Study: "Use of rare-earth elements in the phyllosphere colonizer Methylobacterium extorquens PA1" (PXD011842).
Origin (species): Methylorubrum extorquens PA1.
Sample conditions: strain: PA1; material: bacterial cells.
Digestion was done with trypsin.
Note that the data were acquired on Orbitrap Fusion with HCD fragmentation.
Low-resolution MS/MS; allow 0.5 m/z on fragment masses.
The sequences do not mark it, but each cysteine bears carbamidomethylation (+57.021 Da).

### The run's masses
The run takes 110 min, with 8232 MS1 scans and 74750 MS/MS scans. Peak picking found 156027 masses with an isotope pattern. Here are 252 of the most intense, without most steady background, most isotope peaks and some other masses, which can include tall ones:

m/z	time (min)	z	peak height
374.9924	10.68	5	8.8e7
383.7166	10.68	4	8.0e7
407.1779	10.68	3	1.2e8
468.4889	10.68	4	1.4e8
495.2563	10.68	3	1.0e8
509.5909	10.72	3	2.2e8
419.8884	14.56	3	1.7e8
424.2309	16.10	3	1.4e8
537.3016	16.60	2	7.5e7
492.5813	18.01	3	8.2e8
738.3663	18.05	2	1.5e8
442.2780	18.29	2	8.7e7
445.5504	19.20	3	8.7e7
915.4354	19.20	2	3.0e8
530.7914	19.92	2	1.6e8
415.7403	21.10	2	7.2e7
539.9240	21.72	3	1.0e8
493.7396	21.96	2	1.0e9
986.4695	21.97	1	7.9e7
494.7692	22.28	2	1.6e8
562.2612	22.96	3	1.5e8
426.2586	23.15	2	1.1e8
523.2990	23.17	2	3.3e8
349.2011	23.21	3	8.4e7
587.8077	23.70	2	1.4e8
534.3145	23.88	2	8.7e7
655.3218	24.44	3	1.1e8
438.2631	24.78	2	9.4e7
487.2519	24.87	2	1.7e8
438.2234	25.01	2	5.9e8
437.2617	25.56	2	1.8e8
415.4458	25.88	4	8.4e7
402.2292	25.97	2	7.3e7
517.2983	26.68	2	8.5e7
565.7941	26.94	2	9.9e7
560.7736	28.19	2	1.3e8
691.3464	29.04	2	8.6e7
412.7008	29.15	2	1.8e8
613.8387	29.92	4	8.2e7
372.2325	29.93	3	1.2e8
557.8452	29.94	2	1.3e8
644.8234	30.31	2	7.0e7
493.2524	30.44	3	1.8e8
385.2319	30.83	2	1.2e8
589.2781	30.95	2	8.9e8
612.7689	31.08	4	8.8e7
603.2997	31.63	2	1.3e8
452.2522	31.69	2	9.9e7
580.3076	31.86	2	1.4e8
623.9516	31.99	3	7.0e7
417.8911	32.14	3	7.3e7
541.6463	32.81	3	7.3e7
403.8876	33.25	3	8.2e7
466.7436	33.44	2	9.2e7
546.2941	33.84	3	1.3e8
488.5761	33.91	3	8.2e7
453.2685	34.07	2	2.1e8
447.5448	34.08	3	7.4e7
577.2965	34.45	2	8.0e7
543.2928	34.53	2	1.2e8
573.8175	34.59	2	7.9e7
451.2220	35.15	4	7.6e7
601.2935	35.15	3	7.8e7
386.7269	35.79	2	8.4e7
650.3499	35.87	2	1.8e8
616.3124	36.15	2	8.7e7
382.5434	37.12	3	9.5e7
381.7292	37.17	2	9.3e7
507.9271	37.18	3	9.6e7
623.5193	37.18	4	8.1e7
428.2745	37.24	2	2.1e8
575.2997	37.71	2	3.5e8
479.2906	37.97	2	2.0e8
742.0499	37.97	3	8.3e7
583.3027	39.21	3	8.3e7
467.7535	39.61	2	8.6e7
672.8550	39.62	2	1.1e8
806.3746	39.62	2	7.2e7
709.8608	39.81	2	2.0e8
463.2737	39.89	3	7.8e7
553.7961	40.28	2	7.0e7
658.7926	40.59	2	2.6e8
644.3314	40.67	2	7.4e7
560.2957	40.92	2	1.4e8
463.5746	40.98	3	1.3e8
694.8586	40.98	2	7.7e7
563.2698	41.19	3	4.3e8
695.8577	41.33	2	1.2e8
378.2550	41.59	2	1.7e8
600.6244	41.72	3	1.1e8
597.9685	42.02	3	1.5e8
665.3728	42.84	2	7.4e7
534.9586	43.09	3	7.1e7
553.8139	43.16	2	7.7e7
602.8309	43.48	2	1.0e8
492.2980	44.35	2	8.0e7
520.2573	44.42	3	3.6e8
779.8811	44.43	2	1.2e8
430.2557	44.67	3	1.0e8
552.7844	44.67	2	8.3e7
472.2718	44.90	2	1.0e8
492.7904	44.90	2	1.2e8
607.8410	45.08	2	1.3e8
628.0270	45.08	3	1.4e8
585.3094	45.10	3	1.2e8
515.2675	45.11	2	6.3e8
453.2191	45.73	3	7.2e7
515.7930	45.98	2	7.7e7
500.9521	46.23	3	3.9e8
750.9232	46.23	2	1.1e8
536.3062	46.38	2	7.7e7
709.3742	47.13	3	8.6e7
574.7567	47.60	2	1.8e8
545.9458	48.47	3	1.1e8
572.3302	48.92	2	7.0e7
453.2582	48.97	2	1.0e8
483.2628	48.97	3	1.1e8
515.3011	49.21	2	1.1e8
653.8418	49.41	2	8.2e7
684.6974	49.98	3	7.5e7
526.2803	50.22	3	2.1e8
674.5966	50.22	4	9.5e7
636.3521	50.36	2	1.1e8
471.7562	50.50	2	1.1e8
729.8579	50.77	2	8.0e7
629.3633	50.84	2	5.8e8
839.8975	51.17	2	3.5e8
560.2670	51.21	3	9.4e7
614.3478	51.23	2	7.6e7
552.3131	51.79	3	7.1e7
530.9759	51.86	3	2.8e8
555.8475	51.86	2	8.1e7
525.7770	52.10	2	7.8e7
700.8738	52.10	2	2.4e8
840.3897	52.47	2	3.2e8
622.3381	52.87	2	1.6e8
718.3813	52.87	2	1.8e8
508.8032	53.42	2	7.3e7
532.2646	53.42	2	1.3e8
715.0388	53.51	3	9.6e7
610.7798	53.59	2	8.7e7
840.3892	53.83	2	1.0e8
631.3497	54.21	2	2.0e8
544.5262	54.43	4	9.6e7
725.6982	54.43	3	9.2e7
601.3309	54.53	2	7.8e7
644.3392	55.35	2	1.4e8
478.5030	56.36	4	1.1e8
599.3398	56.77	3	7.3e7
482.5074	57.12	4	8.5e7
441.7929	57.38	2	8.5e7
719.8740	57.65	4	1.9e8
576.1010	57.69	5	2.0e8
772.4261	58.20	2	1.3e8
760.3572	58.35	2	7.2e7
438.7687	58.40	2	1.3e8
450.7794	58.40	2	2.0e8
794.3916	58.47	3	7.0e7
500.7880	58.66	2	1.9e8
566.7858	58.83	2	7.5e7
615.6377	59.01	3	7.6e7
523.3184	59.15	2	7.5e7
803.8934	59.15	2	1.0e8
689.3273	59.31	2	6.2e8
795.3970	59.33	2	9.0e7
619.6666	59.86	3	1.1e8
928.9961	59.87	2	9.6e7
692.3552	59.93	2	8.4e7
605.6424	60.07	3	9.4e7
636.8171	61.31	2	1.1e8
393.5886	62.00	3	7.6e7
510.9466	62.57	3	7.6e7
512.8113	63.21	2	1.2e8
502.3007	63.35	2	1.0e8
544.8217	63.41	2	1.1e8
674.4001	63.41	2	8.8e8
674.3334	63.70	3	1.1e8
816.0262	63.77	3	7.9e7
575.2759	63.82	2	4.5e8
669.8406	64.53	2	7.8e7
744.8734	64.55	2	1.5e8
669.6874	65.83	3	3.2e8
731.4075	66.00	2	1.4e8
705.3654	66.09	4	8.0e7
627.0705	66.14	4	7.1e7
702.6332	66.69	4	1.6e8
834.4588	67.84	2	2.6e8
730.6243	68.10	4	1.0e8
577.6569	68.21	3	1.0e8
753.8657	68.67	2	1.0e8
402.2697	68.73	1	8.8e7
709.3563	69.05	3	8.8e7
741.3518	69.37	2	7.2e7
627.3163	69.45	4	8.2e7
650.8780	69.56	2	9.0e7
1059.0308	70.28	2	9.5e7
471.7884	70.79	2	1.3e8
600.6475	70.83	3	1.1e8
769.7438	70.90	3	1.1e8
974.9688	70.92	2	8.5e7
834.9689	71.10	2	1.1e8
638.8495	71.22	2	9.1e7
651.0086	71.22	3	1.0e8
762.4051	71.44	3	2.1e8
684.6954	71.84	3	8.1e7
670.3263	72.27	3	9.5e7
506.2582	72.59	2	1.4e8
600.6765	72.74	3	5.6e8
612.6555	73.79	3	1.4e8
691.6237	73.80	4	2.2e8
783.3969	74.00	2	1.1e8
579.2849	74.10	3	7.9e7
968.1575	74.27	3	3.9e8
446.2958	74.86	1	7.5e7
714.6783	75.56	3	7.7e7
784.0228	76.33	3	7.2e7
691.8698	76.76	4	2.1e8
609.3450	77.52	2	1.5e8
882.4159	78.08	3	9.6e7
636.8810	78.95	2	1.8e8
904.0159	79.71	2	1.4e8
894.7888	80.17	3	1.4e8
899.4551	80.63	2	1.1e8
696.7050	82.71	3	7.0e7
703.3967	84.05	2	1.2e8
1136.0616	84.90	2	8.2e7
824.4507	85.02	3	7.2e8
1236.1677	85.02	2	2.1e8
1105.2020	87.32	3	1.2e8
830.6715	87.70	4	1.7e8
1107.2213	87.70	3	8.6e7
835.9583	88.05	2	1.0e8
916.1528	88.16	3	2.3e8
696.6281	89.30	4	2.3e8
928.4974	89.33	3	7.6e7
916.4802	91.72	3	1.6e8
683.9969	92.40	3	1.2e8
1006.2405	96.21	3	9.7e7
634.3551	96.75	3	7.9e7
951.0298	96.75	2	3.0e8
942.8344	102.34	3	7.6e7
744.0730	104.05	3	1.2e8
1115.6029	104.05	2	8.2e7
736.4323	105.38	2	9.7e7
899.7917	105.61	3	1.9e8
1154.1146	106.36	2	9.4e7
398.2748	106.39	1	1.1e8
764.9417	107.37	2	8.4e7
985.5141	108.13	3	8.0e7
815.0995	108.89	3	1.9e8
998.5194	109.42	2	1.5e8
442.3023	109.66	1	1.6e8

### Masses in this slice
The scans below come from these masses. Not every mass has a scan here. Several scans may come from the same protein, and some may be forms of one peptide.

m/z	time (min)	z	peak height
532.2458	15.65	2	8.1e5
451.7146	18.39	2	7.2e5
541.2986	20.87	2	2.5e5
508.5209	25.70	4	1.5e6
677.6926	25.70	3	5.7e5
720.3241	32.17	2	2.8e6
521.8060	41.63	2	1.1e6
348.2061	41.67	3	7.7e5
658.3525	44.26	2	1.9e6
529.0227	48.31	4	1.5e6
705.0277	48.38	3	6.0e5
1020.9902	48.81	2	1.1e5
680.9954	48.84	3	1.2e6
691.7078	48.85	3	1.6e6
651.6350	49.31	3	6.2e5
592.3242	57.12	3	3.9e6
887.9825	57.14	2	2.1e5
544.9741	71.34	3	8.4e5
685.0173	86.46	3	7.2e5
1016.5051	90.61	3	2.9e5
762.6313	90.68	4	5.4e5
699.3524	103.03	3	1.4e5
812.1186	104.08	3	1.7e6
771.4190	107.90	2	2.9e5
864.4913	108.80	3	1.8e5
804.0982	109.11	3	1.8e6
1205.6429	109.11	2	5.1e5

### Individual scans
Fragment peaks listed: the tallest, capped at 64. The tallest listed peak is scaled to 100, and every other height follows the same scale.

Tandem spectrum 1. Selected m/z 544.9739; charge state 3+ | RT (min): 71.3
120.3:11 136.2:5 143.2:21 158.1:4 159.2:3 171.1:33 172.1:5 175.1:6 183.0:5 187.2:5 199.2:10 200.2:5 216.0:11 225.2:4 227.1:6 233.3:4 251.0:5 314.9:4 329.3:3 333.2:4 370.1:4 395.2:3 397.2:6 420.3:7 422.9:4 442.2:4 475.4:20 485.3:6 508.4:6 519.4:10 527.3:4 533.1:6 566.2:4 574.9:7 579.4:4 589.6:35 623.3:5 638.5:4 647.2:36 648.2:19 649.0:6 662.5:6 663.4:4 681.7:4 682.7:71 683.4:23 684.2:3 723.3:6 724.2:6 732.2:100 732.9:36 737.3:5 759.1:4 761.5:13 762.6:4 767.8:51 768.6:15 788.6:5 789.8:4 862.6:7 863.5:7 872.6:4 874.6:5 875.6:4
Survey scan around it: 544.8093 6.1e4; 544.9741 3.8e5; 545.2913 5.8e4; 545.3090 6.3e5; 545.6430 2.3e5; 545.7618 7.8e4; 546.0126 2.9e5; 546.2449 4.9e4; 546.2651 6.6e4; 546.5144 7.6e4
Peptide matches:
* VAVADLDRLTAIYGR, 0.99
Source protein: Succinyl-diaminopimelate desuccinylase (dapE, A9W376, Methylorubrum extorquens)
Explained peaks: 136.2 [imm(Y)]; 143.2 [a2]; 171.1 [b2]; 175.1 [y1]; 395.2 [y3]; 475.4 [y8++]; 508.4 [y4]; 579.4 [y5]; 589.6 [y10++]; 647.2 [y11++]; 682.7 [y12++]; 732.2 [y13++]; 767.8 [y14++]

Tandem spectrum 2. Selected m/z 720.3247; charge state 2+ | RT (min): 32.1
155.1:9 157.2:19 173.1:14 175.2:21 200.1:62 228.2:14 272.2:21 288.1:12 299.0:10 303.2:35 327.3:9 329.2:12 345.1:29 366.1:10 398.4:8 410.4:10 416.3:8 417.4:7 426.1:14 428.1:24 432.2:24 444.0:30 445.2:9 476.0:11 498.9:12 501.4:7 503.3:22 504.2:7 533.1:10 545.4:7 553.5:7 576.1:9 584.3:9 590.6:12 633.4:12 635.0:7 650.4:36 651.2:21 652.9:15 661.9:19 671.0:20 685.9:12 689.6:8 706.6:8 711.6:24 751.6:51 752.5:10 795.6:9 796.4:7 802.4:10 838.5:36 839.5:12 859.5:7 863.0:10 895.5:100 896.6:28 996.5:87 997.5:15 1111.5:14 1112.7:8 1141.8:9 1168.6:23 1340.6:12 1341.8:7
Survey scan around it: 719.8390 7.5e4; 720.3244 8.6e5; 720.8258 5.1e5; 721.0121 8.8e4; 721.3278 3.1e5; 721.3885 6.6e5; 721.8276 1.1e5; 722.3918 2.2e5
Peptide matches:
* VGDGDTGSTFAEGAR, 0.99
Source protein: Dihydroxyacetone kinase (Glycerone kinase) (dhaK, A0A2N9AWM6, Methylorubrum extorquens)
Explained peaks: 157.2 [b2]; 175.2 [y1]; 228.2 [y2-H2O]; 272.2 [b3]; 303.2 [y3]; 329.2 [b4]; 416.3 [a5]; 426.1 [b5-H2O]; 432.2 [y4]; 444.0 [b5]; 445.2 [b5 13C]; 498.9 [y10++]; 503.3 [y5]; 504.2 [y5 13C]; 545.4 [b6]; 584.3 [b7-H2O]; 633.4 [y6-NH3 or y13-H2O++]; 650.4 [y6]; 671.0 [y14++]; 711.6 [parent-H2O++]; 751.6 [y7]; 752.5 [y7 13C]; 838.5 [y8]; 839.5 [y8 13C]; 895.5 [y9]; 896.6 [y9 13C]; 996.5 [y10]; 997.5 [y10 13C]; 1111.5 [y11]; 1112.7 [y11 13C]; 1168.6 [y12]; 1340.6 [y14]; 1341.8 [y14 13C]

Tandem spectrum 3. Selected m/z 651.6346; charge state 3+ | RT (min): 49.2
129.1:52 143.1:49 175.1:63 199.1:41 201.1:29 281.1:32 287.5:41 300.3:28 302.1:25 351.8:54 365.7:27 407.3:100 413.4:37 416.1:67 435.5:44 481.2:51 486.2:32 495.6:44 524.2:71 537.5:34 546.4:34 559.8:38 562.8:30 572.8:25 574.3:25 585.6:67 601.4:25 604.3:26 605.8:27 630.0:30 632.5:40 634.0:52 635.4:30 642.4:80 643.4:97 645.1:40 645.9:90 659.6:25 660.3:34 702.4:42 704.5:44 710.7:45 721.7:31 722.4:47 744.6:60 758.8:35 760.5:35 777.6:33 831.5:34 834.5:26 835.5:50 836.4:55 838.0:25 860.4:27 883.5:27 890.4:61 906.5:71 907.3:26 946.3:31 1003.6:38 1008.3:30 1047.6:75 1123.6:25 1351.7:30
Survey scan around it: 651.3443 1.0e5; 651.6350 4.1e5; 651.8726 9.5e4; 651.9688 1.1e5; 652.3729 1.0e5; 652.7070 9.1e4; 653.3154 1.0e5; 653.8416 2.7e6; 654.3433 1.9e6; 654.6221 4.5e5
Peptide matches:
* RYWESLATDEGAHFDR, 0.99
Source protein: 3-isopropylmalate dehydratase large subunit (leuC, B7KRK4, Methylorubrum extorquens)
Explained peaks: 129.1 [a1]; 175.1 [y1]; 302.1 [b2-H2O]; 351.8 [y6++]; 524.2 [y9++]; 559.8 [y10++]; 574.3 [y4]; 635.4 [b4]; 660.3 [y12++]; 702.4 [y6]; 722.4 [b5]; 758.8 [b13++]; 831.5 [y7]; 835.5 [b6]; 906.5 [b7]; 907.3 [b7 13C]; 946.3 [y8]; 1047.6 [y9]; 1351.7 [a12]

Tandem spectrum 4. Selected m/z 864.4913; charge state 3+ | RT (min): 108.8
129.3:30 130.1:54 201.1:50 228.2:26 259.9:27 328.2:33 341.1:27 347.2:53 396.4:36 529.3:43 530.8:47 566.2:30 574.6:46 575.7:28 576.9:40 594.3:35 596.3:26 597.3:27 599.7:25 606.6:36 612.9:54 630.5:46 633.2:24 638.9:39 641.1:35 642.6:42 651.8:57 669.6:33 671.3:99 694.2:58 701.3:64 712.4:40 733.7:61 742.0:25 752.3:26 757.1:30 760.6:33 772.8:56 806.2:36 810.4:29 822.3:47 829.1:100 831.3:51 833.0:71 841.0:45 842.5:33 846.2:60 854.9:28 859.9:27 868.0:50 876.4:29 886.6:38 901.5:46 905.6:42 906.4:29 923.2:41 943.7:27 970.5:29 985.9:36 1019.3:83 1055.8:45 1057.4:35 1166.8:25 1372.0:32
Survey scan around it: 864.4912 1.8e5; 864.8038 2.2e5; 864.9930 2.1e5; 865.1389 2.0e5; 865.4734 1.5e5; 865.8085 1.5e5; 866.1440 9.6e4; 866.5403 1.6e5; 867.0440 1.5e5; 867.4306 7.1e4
Peptide matches: no reliable match

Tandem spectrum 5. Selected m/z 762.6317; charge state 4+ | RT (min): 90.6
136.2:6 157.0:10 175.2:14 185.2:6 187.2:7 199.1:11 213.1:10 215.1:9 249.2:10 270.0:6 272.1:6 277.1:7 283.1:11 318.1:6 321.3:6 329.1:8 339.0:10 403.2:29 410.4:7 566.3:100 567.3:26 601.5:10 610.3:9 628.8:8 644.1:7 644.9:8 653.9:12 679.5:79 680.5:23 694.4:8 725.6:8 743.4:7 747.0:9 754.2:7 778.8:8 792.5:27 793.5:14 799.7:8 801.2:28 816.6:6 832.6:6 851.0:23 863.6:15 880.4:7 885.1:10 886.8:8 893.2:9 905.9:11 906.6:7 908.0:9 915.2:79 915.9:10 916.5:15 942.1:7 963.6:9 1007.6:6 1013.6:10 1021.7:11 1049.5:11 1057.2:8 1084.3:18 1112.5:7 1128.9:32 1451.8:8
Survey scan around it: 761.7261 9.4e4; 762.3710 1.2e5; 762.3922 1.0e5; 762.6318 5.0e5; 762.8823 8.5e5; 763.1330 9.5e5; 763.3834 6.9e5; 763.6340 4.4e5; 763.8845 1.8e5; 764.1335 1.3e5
Peptide matches:
* TLYDKIWDDHVVDVEPDGSALLYIDR, 0.99
Source protein: 3-isopropylmalate dehydratase large subunit (leuC, B7KRK4, Methylorubrum extorquens)
Explained peaks: 136.2 [imm(Y)]; 175.2 [y1]; 187.2 [a2]; 215.1 [b2]; 403.2 [y3]; 566.3 [y4]; 567.3 [y4 13C]; 610.3 [y11++ or b15+++]; 679.5 [y5]; 680.5 [y5 13C]; 743.4 [b12++]; 792.5 [y6]; 793.5 [y6 13C]; 801.2 [b13++]; 863.6 [y7]; 915.2 [b15++]; 963.6 [b16++]; 1007.6 [y9]; 1049.5 [b18++]; 1128.9 [b20++]

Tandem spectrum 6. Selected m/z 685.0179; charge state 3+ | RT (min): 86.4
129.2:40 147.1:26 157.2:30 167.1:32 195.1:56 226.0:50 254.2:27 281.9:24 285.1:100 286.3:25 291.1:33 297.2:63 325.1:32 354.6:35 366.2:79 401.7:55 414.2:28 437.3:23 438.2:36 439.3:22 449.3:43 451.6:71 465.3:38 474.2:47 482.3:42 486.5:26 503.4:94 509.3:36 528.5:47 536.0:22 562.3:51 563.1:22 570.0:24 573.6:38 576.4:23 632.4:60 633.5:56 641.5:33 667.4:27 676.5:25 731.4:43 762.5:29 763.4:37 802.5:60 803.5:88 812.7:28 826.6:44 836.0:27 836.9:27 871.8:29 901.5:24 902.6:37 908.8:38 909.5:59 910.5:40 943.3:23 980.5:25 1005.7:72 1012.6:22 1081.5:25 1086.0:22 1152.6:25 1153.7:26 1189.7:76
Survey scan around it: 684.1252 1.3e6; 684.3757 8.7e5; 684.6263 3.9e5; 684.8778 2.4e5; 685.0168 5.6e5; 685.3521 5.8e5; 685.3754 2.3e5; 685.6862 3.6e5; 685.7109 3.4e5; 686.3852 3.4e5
Peptide matches:
* GHPDPGAVAVATAFEALASGSK, 0.99
Source protein: Dihydroxyacetone kinase (Glycerone kinase) (dhaK, A0A2N9AWM6, Methylorubrum extorquens)
Explained peaks: 147.1 [y1]; 167.1 [a2]; 195.1 [b2]; 281.9 [y6++]; 291.1 [y3]; 366.2 [b8++]; 401.7 [b9++]; 449.3 [y5]; 562.3 [y6]; 563.1 [y6 13C]; 632.4 [b7]; 731.4 [b8]; 762.5 [y8]; 802.5 [b9]; 901.5 [b10]; 909.5 [y9]; 980.5 [y10]; 1081.5 [y11]; 1152.6 [y12]

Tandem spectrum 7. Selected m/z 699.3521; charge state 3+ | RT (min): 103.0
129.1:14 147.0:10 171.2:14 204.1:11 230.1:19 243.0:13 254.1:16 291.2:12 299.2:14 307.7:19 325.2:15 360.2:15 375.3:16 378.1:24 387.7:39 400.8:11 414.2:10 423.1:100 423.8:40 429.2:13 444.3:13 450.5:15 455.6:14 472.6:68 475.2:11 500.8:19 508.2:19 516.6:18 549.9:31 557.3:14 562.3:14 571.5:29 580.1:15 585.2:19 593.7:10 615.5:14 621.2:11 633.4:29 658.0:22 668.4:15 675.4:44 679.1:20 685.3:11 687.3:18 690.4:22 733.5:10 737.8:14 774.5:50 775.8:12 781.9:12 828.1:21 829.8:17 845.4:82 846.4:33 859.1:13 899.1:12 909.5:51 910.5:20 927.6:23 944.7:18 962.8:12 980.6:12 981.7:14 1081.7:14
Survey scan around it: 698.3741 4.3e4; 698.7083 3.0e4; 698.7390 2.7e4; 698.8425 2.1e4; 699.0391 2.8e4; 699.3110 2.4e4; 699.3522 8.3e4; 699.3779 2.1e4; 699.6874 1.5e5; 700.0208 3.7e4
Compared with scan 6, this peptide measures about 43.00 Da heavier. Shared peaks include scan 6's y1, y3, y6, y9, y10 and y11. Shifted by that mass, divided by the ion's charge: that scan's b7 to 675.4, b8 to 774.5, b8++ to 387.7, b9 to 845.4, b9++ to 423.1.
Peptide matches:
* (carb)-GHPDPGAVAVATAFEALASGSK, 0.80
* another sequence or form, 0.20
Source protein: Dihydroxyacetone kinase (Glycerone kinase) (dhaK, A0A2N9AWM6, Methylorubrum extorquens), if the peptide is right
Explained peaks: 129.1 [y1-H2O]; 147.0 [y1]; 291.2 [y3]; 360.2 [y4-H2O]; 378.1 [y4]; 387.7 [b8++]; 423.1 [b9++]; 472.6 [b10++]; 508.2 [b11++]; 549.9 [b12-H2O++]; 562.3 [y6]; 633.4 [y7]; 675.4 [b7]; 774.5 [b8]; 845.4 [b9]; 846.4 [b9 13C]; 909.5 [y9]; 910.5 [y9 13C]; 980.6 [y10]; 1081.7 [y11]

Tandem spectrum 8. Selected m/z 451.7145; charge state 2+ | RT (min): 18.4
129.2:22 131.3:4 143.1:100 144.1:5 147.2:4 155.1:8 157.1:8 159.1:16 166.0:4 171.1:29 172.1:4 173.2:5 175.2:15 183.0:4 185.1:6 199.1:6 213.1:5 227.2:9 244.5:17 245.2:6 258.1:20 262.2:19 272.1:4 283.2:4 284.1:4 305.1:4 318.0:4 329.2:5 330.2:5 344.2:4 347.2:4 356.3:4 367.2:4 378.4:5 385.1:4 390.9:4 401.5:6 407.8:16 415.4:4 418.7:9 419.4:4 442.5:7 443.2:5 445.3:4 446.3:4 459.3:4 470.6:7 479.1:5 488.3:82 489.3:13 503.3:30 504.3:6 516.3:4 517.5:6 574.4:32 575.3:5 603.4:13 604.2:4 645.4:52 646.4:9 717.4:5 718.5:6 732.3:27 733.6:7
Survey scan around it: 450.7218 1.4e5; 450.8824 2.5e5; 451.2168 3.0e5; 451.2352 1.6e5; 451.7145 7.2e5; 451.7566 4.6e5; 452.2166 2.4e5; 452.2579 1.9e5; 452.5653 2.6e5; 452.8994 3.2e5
Peptide matches:
* GIEDPESR, 0.99
Source protein: 3-isopropylmalate dehydratase large subunit (leuC, B7KRK4, Methylorubrum extorquens)
Explained peaks: 143.1 [a2]; 157.1 [y1-H2O]; 171.1 [b2]; 175.2 [y1]; 244.5 [y4++]; 262.2 [y2]; 272.1 [a3]; 488.3 [y4]; 489.3 [y4 13C]; 603.4 [y5]; 732.3 [y6]

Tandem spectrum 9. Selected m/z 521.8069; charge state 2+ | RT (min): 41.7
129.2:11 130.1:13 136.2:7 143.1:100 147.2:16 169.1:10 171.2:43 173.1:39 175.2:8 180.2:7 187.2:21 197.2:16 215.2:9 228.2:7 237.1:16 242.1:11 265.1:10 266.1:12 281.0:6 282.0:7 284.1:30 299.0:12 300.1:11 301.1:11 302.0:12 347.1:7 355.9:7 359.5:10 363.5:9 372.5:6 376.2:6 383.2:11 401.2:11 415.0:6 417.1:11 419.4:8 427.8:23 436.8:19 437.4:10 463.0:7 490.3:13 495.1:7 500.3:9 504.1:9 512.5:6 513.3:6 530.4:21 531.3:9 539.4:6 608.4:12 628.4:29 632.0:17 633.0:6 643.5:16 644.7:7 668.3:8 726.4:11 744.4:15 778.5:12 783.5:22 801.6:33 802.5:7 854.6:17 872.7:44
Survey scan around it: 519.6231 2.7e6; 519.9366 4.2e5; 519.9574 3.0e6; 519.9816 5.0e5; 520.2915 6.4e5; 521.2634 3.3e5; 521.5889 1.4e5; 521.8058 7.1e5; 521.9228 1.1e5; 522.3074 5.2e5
Peptide matches:
* GLAGTLFVHK, 0.99
Source protein: Dihydroxyacetone kinase (Glycerone kinase) (dhaK, A0A2N9AWM6, Methylorubrum extorquens)
Explained peaks: 129.2 [y1-H2O]; 130.1 [y1-NH3]; 143.1 [a2]; 147.2 [y1]; 171.2 [b2]; 242.1 [b3]; 266.1 [y2-H2O]; 284.1 [y2]; 383.2 [y3]; 401.2 [y7++]; 436.8 [y8++]; 530.4 [y4]; 531.3 [y4 13C]; 643.5 [y5]; 644.7 [y5 13C]; 744.4 [y6]; 783.5 [y7-H2O]; 801.6 [y7]; 802.5 [y7 13C]; 872.7 [y8]

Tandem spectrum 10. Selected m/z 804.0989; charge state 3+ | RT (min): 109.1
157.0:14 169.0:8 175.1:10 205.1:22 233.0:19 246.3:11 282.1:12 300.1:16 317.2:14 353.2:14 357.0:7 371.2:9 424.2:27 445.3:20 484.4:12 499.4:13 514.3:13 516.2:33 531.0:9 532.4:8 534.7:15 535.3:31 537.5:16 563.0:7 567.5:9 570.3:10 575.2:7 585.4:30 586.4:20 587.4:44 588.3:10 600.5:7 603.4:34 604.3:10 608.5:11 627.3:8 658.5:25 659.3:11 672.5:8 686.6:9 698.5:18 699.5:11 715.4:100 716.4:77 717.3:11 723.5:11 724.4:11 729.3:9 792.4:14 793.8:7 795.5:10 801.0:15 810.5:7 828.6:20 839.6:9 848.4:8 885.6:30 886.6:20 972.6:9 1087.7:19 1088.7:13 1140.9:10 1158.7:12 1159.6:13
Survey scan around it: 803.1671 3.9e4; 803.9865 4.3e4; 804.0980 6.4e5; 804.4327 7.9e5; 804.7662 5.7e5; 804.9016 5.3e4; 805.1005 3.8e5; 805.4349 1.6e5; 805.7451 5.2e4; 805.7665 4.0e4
Peptide matches:
* TMLDAAIPAVAALAASGLDAAAQAAR, 0.99
Source protein: a variant or close relative of Dihydroxyacetone kinase (Glycerone kinase) (dhaK, A0A2N9AWM6, Methylorubrum extorquens)
Explained peaks: 175.1 [y1]; 205.1 [a2]; 233.0 [b2]; 246.3 [y2]; 317.2 [y3]; 445.3 [y4]; 514.3 [b5-H2O]; 516.2 [y5]; 532.4 [b5]; 585.4 [b6-H2O]; 587.4 [y6]; 588.3 [y6 13C]; 603.4 [b6]; 604.3 [b6 13C]; 658.5 [y7]; 659.3 [y7 13C]; 698.5 [b7-H2O]; 795.5 [b8-H2O]; 810.5 [b18-H2O++]

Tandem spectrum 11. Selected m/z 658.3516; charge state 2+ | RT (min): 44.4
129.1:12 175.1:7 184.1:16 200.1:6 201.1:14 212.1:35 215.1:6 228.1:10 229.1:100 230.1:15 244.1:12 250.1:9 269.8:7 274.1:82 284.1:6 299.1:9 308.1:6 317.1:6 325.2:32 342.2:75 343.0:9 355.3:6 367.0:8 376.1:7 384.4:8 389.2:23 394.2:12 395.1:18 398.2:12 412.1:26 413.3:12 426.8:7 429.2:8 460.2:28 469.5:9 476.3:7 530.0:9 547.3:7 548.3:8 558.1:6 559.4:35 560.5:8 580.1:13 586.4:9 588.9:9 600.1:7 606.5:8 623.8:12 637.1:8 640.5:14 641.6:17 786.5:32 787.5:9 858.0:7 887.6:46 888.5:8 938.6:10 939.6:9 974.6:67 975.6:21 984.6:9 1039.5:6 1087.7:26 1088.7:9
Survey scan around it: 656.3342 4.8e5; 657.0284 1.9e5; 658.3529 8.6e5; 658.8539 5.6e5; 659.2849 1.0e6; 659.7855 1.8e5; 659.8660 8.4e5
Peptide matches:
* NNLSTQVVADVR, 0.99
Source protein: Chromosome partitioning protein ParA (BK022_08085, A0A1S1P237, Methylorubrum extorquens)
Explained peaks: 175.1 [y1]; 201.1 [a2]; 212.1 [b2-NH3]; 229.1 [b2]; 274.1 [y2]; 325.2 [b3-NH3]; 342.2 [b3]; 389.2 [y3]; 429.2 [b4]; 460.2 [y4]; 559.4 [y5]; 560.5 [y5 13C]; 786.5 [y7]; 787.5 [y7 13C]; 887.6 [y8]; 888.5 [y8 13C]; 974.6 [y9]; 975.6 [y9 13C]; 1087.7 [y10]; 1088.7 [y10 13C]

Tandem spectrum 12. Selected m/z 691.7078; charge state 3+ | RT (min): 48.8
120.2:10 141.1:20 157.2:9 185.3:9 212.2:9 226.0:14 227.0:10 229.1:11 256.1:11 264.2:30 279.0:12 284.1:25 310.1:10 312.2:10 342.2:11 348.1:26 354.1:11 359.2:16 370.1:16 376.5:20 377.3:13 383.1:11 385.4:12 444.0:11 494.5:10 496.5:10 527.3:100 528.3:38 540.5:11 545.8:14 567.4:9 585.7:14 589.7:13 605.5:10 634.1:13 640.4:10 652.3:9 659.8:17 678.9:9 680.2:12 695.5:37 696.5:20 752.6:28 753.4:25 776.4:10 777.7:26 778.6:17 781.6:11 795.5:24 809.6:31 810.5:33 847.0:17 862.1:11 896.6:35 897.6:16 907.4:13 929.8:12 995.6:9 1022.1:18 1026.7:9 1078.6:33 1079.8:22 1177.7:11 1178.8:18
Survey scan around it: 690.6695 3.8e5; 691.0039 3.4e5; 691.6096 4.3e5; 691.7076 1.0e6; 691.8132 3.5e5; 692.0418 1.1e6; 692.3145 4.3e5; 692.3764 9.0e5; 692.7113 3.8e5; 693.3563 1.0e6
Peptide matches:
* ESIVRPLPEGVSGGPAPAPSR, 0.99
Source protein: Dihydroxyacetone kinase (Glycerone kinase) (dhaK, A0A2N9AWM6, Methylorubrum extorquens)
Explained peaks: 157.2 [y1-H2O]; 264.2 [y5++]; 312.2 [b3-H2O]; 359.2 [y3]; 527.3 [y5]; 528.3 [y5 13C]; 567.4 [b5-H2O]; 589.7 [b11++]; 695.5 [y7]; 752.6 [y8]; 795.5 [b7]; 809.6 [y9]; 896.6 [y10]; 897.6 [y10 13C]; 995.6 [y11]; 1078.6 [b10]; 1079.8 [b10 13C]; 1177.7 [b11]

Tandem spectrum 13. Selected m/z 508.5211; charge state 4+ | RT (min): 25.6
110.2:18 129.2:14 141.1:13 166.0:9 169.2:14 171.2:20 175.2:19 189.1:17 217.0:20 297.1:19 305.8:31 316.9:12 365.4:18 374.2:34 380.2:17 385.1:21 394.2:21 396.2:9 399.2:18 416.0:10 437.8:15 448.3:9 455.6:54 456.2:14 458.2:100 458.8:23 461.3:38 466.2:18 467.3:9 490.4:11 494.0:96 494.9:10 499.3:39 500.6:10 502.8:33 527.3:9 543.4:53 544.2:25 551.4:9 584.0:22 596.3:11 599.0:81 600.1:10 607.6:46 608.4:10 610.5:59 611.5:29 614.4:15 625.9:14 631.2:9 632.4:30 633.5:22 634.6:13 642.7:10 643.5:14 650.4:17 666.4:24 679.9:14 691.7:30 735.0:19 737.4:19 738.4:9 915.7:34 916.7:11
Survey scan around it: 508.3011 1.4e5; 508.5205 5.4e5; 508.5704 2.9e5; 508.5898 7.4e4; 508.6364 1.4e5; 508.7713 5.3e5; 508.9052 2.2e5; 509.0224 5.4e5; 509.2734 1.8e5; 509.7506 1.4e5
Peptide matches:
* TDSSTASPAQVAPAHPKPLR, 0.99
Source protein: Chromosome partitioning protein ParA (BK022_08085, A0A1S1P237, Methylorubrum extorquens)
Explained peaks: 110.2 [imm(H)]; 175.2 [y1]; 189.1 [a2]; 217.0 [b2]; 305.8 [y5++]; 374.2 [y6++ or b8++]; 385.1 [y3]; 458.2 [y8++]; 461.3 [y13+++]; 494.0 [y9++]; 543.4 [y10++]; 607.6 [y11++ or b13++]; 610.5 [y5]; 611.5 [y5 13C]; 642.7 [b14++ or y12++]; 650.4 [b7]; 691.7 [y13++]; 735.0 [y14++]; 915.7 [y8]; 916.7 [y8 13C]

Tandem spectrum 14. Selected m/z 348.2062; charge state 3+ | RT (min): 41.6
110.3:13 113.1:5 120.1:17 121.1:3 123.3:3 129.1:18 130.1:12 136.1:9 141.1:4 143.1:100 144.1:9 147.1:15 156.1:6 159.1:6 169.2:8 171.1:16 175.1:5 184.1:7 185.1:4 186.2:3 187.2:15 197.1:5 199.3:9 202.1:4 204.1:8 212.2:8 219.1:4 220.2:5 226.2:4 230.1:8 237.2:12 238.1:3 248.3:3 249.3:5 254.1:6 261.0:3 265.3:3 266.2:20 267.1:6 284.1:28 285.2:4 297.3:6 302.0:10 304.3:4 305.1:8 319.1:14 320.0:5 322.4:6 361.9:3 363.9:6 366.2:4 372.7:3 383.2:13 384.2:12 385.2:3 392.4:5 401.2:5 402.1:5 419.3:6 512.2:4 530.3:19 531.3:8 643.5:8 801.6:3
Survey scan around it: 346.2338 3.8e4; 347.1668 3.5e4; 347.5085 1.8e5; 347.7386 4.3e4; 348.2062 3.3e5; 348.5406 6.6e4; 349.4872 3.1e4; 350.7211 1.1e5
Same neutral mass as scan 9, in a different charge state and at about the same time. Recurring here: that scan's b2, y1, y2, y3, y4, y5, y7 and y7++.
Peptide matches:
* GLAGTLFVHK, 0.99
Source protein: Dihydroxyacetone kinase (Glycerone kinase) (dhaK, A0A2N9AWM6, Methylorubrum extorquens)
Explained peaks: 120.1 [imm(F)]; 129.1 [y1-H2O]; 143.1 [a2]; 147.1 [y1]; 171.1 [b2]; 266.2 [y2-H2O]; 284.1 [y2]; 366.2 [y3-NH3]; 372.7 [y6++]; 383.2 [y3]; 401.2 [y7++]; 512.2 [y4-H2O]; 530.3 [y4]; 531.3 [y4 13C]; 643.5 [y5]; 801.6 [y7]

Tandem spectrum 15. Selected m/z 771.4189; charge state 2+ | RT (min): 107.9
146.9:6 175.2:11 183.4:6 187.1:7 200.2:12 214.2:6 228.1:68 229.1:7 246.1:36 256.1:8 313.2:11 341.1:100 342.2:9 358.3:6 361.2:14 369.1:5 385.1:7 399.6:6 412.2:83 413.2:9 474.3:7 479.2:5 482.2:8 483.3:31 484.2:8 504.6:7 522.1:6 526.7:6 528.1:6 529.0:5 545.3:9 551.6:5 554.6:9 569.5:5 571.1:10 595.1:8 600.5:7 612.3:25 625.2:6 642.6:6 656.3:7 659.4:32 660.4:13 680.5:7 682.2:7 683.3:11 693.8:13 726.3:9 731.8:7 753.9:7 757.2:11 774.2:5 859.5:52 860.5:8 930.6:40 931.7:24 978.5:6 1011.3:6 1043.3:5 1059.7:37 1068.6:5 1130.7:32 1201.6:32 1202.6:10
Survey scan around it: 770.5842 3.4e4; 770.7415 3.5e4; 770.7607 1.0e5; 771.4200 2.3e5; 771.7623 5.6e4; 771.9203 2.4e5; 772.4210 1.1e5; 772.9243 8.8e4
Peptide matches:
* (carb)-ALIAAEASLNALDAR, 0.90
Source protein: Dihydroxyacetone kinase (Glycerone kinase) (dhaK, A0A2N9AWM6, Methylorubrum extorquens)
Explained peaks: 175.2 [y1]; 200.2 [a2]; 228.1 [b2]; 246.1 [y2]; 313.2 [a3]; 341.1 [b3]; 361.2 [y3]; 412.2 [b4]; 413.2 [b4 13C]; 474.3 [y4]; 483.3 [b5]; 484.2 [b5 13C]; 545.3 [y5]; 612.3 [b6]; 659.4 [y6]; 660.4 [y6 13C]; 683.3 [b7]; 859.5 [y8]; 860.5 [y8 13C]; 930.6 [y9]; 931.7 [y9 13C]; 1059.7 [y10]; 1068.6 [b11]; 1130.7 [y11]; 1201.6 [y12]; 1202.6 [y12 13C]

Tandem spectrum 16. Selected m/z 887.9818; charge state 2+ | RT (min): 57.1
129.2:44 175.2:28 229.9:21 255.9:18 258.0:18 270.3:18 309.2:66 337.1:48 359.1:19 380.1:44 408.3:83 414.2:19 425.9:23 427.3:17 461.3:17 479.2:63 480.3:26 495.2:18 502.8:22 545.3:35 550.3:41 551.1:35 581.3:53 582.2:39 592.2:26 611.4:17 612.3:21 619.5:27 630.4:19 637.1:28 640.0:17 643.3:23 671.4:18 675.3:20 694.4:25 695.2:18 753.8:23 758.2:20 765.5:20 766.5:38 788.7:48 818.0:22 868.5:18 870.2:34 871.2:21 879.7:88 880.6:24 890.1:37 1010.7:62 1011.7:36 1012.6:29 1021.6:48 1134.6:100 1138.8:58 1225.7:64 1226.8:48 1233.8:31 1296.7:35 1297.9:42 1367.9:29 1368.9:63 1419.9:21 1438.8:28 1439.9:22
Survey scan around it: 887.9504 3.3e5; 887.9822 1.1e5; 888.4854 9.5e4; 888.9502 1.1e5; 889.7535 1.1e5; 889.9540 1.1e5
Peptide matches:
* AAGHAAASGAPLAEVAALAR, 0.99
Source protein: Dihydroxyacetone kinase (Glycerone kinase) (dhaK, A0A2N9AWM6, Methylorubrum extorquens)
Explained peaks: 175.2 [y1]; 309.2 [a4]; 337.1 [b4]; 359.1 [y3]; 408.3 [b5]; 461.3 [b6-H2O]; 479.2 [b6]; 480.3 [b6 13C]; 550.3 [b7]; 619.5 [b8-H2O]; 640.0 [y14-H2O++]; 694.4 [b9]; 765.5 [b10]; 788.7 [y17++]; 1010.7 [y10]; 1011.7 [y10 13C]; 1138.8 [y12]; 1225.7 [y13]; 1226.8 [y13 13C]; 1296.7 [y14]; 1367.9 [y15]; 1438.8 [y16]; 1439.9 [y16 13C]

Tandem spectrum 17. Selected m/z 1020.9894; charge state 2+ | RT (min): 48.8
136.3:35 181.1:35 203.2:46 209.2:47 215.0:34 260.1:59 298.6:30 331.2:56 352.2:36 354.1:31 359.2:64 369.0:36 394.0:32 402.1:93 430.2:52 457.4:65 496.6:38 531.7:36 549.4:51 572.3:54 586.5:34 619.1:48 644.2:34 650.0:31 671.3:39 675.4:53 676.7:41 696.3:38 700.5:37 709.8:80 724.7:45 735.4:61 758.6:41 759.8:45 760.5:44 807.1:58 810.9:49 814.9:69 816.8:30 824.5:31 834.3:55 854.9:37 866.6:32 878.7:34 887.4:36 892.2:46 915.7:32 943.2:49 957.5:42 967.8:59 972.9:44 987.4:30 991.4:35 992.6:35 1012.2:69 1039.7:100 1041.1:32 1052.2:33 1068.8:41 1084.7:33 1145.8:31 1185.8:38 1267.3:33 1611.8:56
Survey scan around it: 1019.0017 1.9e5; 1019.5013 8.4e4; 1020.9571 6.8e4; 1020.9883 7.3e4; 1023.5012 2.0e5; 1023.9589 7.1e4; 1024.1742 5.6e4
Peptide matches:
* AGMVAPDETTYAYVN(deam)GRPK, 0.85
* another sequence or form, 0.15
Source protein: 3-isopropylmalate dehydratase large subunit (leuC, B7KRK4, Methylorubrum extorquens)
Explained peaks: 260.1 [b3]; 359.2 [b4]; 430.2 [b5]; 457.4 [y4]; 572.3 [y5]; 671.3 [y6]; 700.5 [y12++]; 1012.2 [parent-H2O++]; 1068.8 [y9]; 1611.8 [y14]

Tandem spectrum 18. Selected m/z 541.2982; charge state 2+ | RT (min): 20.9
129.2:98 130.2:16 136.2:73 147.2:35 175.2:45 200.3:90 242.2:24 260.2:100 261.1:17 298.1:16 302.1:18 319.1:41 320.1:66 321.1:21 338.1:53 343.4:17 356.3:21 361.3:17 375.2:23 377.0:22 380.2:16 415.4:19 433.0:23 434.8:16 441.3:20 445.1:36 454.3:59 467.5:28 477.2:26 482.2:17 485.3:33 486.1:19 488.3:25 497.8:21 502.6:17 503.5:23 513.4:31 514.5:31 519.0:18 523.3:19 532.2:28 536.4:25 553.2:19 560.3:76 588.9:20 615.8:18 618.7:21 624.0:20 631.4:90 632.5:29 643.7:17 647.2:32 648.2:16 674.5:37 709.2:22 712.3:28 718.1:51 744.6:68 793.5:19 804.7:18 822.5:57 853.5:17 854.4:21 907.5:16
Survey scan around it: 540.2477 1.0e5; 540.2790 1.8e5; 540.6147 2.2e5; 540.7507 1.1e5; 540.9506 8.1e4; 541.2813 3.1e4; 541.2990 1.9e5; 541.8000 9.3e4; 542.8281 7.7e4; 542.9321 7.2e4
Peptide matches:
* SSYLAGKDLK, 0.99
Source protein: Dihydroxyacetone kinase (Glycerone kinase) (dhaK, A0A2N9AWM6, Methylorubrum extorquens)
Explained peaks: 129.2 [y1-H2O]; 136.2 [imm(Y)]; 147.2 [y1 or a2]; 175.2 [b2]; 242.2 [y2-H2O]; 260.2 [y2]; 320.1 [b3-H2O]; 338.1 [b3]; 375.2 [y3]; 454.3 [y8++]; 497.8 [y9++]; 503.5 [y4]; 532.2 [parent-H2O++]; 560.3 [y5]; 631.4 [y6]; 632.5 [y6 13C]; 744.6 [y7]; 822.5 [b8]; 907.5 [y8]

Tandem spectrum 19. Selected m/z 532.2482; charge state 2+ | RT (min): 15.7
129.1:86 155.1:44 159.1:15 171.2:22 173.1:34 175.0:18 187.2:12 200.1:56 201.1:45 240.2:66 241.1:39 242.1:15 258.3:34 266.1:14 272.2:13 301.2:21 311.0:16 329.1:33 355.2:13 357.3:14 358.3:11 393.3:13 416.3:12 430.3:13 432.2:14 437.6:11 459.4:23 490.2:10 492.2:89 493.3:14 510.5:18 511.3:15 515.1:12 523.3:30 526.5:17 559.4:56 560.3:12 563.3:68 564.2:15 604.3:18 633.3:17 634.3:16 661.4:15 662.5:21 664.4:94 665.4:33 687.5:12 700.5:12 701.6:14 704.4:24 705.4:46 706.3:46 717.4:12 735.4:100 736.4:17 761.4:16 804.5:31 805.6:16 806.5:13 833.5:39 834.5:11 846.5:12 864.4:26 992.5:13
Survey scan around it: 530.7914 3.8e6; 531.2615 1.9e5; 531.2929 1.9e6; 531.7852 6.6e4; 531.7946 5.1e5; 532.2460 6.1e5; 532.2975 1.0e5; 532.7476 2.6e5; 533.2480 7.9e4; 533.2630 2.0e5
Peptide matches:
* AGAEATAGMER, 0.95
Source protein: Dihydroxyacetone kinase (Glycerone kinase) (dhaK, A0A2N9AWM6, Methylorubrum extorquens)
Explained peaks: 129.1 [b2]; 200.1 [b3]; 301.2 [a4]; 329.1 [b4]; 492.2 [y4]; 493.3 [y4 13C]; 523.3 [parent-H2O++]; 563.3 [y5]; 564.2 [y5 13C]; 664.4 [y6]; 665.4 [y6 13C]; 717.4 [y7-H2O]; 735.4 [y7]; 736.4 [y7 13C]; 864.4 [y8]; 992.5 [y10]

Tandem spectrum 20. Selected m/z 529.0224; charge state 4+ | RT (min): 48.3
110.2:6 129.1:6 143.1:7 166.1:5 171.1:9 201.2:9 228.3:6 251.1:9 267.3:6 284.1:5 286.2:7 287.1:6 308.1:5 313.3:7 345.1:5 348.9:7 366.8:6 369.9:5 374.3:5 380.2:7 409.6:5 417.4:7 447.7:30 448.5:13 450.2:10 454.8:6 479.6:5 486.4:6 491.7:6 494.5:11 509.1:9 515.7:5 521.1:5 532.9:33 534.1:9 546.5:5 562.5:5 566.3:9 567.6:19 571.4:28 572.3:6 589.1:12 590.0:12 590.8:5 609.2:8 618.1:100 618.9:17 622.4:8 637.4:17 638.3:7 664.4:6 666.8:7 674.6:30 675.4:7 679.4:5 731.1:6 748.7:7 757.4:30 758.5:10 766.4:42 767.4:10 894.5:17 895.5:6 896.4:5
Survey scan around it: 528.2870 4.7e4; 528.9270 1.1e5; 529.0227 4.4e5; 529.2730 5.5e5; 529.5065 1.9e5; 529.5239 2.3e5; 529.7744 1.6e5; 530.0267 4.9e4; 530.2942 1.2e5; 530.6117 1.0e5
Peptide matches:
* LHEGEAELGLGIHGEPGIER, 0.99
Source protein: Dihydroxyacetone kinase (Glycerone kinase) (dhaK, A0A2N9AWM6, Methylorubrum extorquens)
Explained peaks: 110.2 [imm(H)]; 251.1 [b2]; 380.2 [b3]; 417.4 [y3]; 447.7 [y8++]; 450.2 [y13+++]; 532.9 [y10++]; 566.3 [b5]; 571.4 [y5]; 572.3 [y5 13C]; 618.1 [y12++]; 637.4 [b6]; 638.3 [b6 13C]; 674.6 [y13++]; 757.4 [y7]; 758.5 [y7 13C]; 766.4 [b7]; 767.4 [b7 13C]; 894.5 [y8]; 895.5 [y8 13C]

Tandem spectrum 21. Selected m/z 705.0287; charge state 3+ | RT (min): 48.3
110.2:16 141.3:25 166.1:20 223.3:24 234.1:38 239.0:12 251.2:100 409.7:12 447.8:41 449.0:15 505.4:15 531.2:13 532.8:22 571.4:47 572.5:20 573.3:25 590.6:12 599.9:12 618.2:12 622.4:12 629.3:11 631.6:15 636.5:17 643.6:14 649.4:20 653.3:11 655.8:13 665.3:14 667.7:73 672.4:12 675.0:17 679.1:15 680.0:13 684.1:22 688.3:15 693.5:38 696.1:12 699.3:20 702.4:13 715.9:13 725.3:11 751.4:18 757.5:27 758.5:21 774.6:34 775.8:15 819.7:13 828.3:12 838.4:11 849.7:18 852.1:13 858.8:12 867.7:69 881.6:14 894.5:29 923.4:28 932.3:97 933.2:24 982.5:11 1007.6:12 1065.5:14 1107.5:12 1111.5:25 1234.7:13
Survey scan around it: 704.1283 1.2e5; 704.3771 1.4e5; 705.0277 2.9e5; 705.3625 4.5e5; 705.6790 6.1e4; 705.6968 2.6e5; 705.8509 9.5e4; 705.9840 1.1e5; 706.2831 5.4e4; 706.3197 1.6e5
The same neutral mass as scan 20, at another charge and at about the same time. Recurring here: scan 20's b2, y5, y7, y8, y8++, y10++ and y12++.
Peptide matches:
* LHEGEAELGLGIHGEPGIER, 0.90
Source protein: Dihydroxyacetone kinase (Glycerone kinase) (dhaK, A0A2N9AWM6, Methylorubrum extorquens)
Explained peaks: 110.2 [imm(H)]; 223.3 [a2]; 251.2 [b2]; 447.8 [y8++]; 532.8 [y10++]; 571.4 [y5]; 572.5 [y5 13C]; 618.2 [y12++]; 667.7 [y19+++]; 679.1 [b13++]; 699.3 [parent-H2O+++]; 757.5 [y7]; 774.6 [y15++]; 867.7 [y17++]; 894.5 [y8]; 932.3 [y18++]; 1007.6 [y9]; 1234.7 [y12]

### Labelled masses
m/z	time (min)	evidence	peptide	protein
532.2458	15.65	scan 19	AGAEATAGMER	dhaK
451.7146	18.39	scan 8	GIEDPESR	leuC
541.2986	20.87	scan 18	SSYLAGKDLK	dhaK
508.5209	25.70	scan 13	TDSSTASPAQVAPAHPKPLR	Chromosome partitioning protein ParA (A0A1S1P237)
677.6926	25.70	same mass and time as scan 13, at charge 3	TDSSTASPAQVAPAHPKPLR	Chromosome partitioning protein ParA (A0A1S1P237)
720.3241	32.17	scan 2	VGDGDTGSTFAEGAR	dhaK
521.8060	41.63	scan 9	GLAGTLFVHK	dhaK
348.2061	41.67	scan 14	GLAGTLFVHK	dhaK
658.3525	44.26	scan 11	NNLSTQVVADVR	Chromosome partitioning protein ParA (A0A1S1P237)
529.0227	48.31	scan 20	LHEGEAELGLGIHGEPGIER	dhaK
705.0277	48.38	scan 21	LHEGEAELGLGIHGEPGIER	dhaK
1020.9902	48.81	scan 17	AGMVAPDETTYAYVN(deam)GRPK	leuC
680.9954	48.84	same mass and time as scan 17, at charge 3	AGMVAPDETTYAYVN(deam)GRPK	leuC
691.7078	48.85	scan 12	ESIVRPLPEGVSGGPAPAPSR	dhaK
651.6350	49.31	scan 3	RYWESLATDEGAHFDR	leuC
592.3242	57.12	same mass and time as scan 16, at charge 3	AAGHAAASGAPLAEVAALAR	dhaK
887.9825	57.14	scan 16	AAGHAAASGAPLAEVAALAR	dhaK
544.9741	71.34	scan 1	VAVADLDRLTAIYGR	dapE
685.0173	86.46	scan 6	GHPDPGAVAVATAFEALASGSK	dhaK
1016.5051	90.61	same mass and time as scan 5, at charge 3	TLYDKIWDDHVVDVEPDGSALLYIDR	leuC
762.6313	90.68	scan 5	TLYDKIWDDHVVDVEPDGSALLYIDR	leuC
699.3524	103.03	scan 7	(carb)-GHPDPGAVAVATAFEALASGSK (uncertain)	dhaK, if the peptide is right
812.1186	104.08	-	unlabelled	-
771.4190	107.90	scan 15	(carb)-ALIAAEASLNALDAR	dhaK
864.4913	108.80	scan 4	unlabelled	-
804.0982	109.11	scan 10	TMLDAAIPAVAALAASGLDAAAQAAR	a variant or close relative of dhaK
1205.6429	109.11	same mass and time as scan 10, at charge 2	TMLDAAIPAVAALAASGLDAAAQAAR	a variant or close relative of dhaK

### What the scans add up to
- Scans 2, 6, 9, 10, 12, 14, 15, 16, 18, 19, 20 and 21: 10 peptides of Dihydroxyacetone kinase (Glycerone kinase) (dhaK, A0A2N9AWM6, Methylorubrum extorquens) or of its close relatives. Scan 7 may belong here too.
- Scans 3, 5, 8 and 17: 4 peptides of 3-isopropylmalate dehydratase large subunit (leuC, B7KRK4, Methylorubrum extorquens). These scans cover residues 6-31, 75-82, 232-250 and 262-277 of its 469 residues.
- Scans 11 and 13: 2 peptides of Chromosome partitioning protein ParA (BK022_08085, A0A1S1P237, Methylorubrum extorquens). These scans cover residues 2-21 and 213-224 of its 286 residues.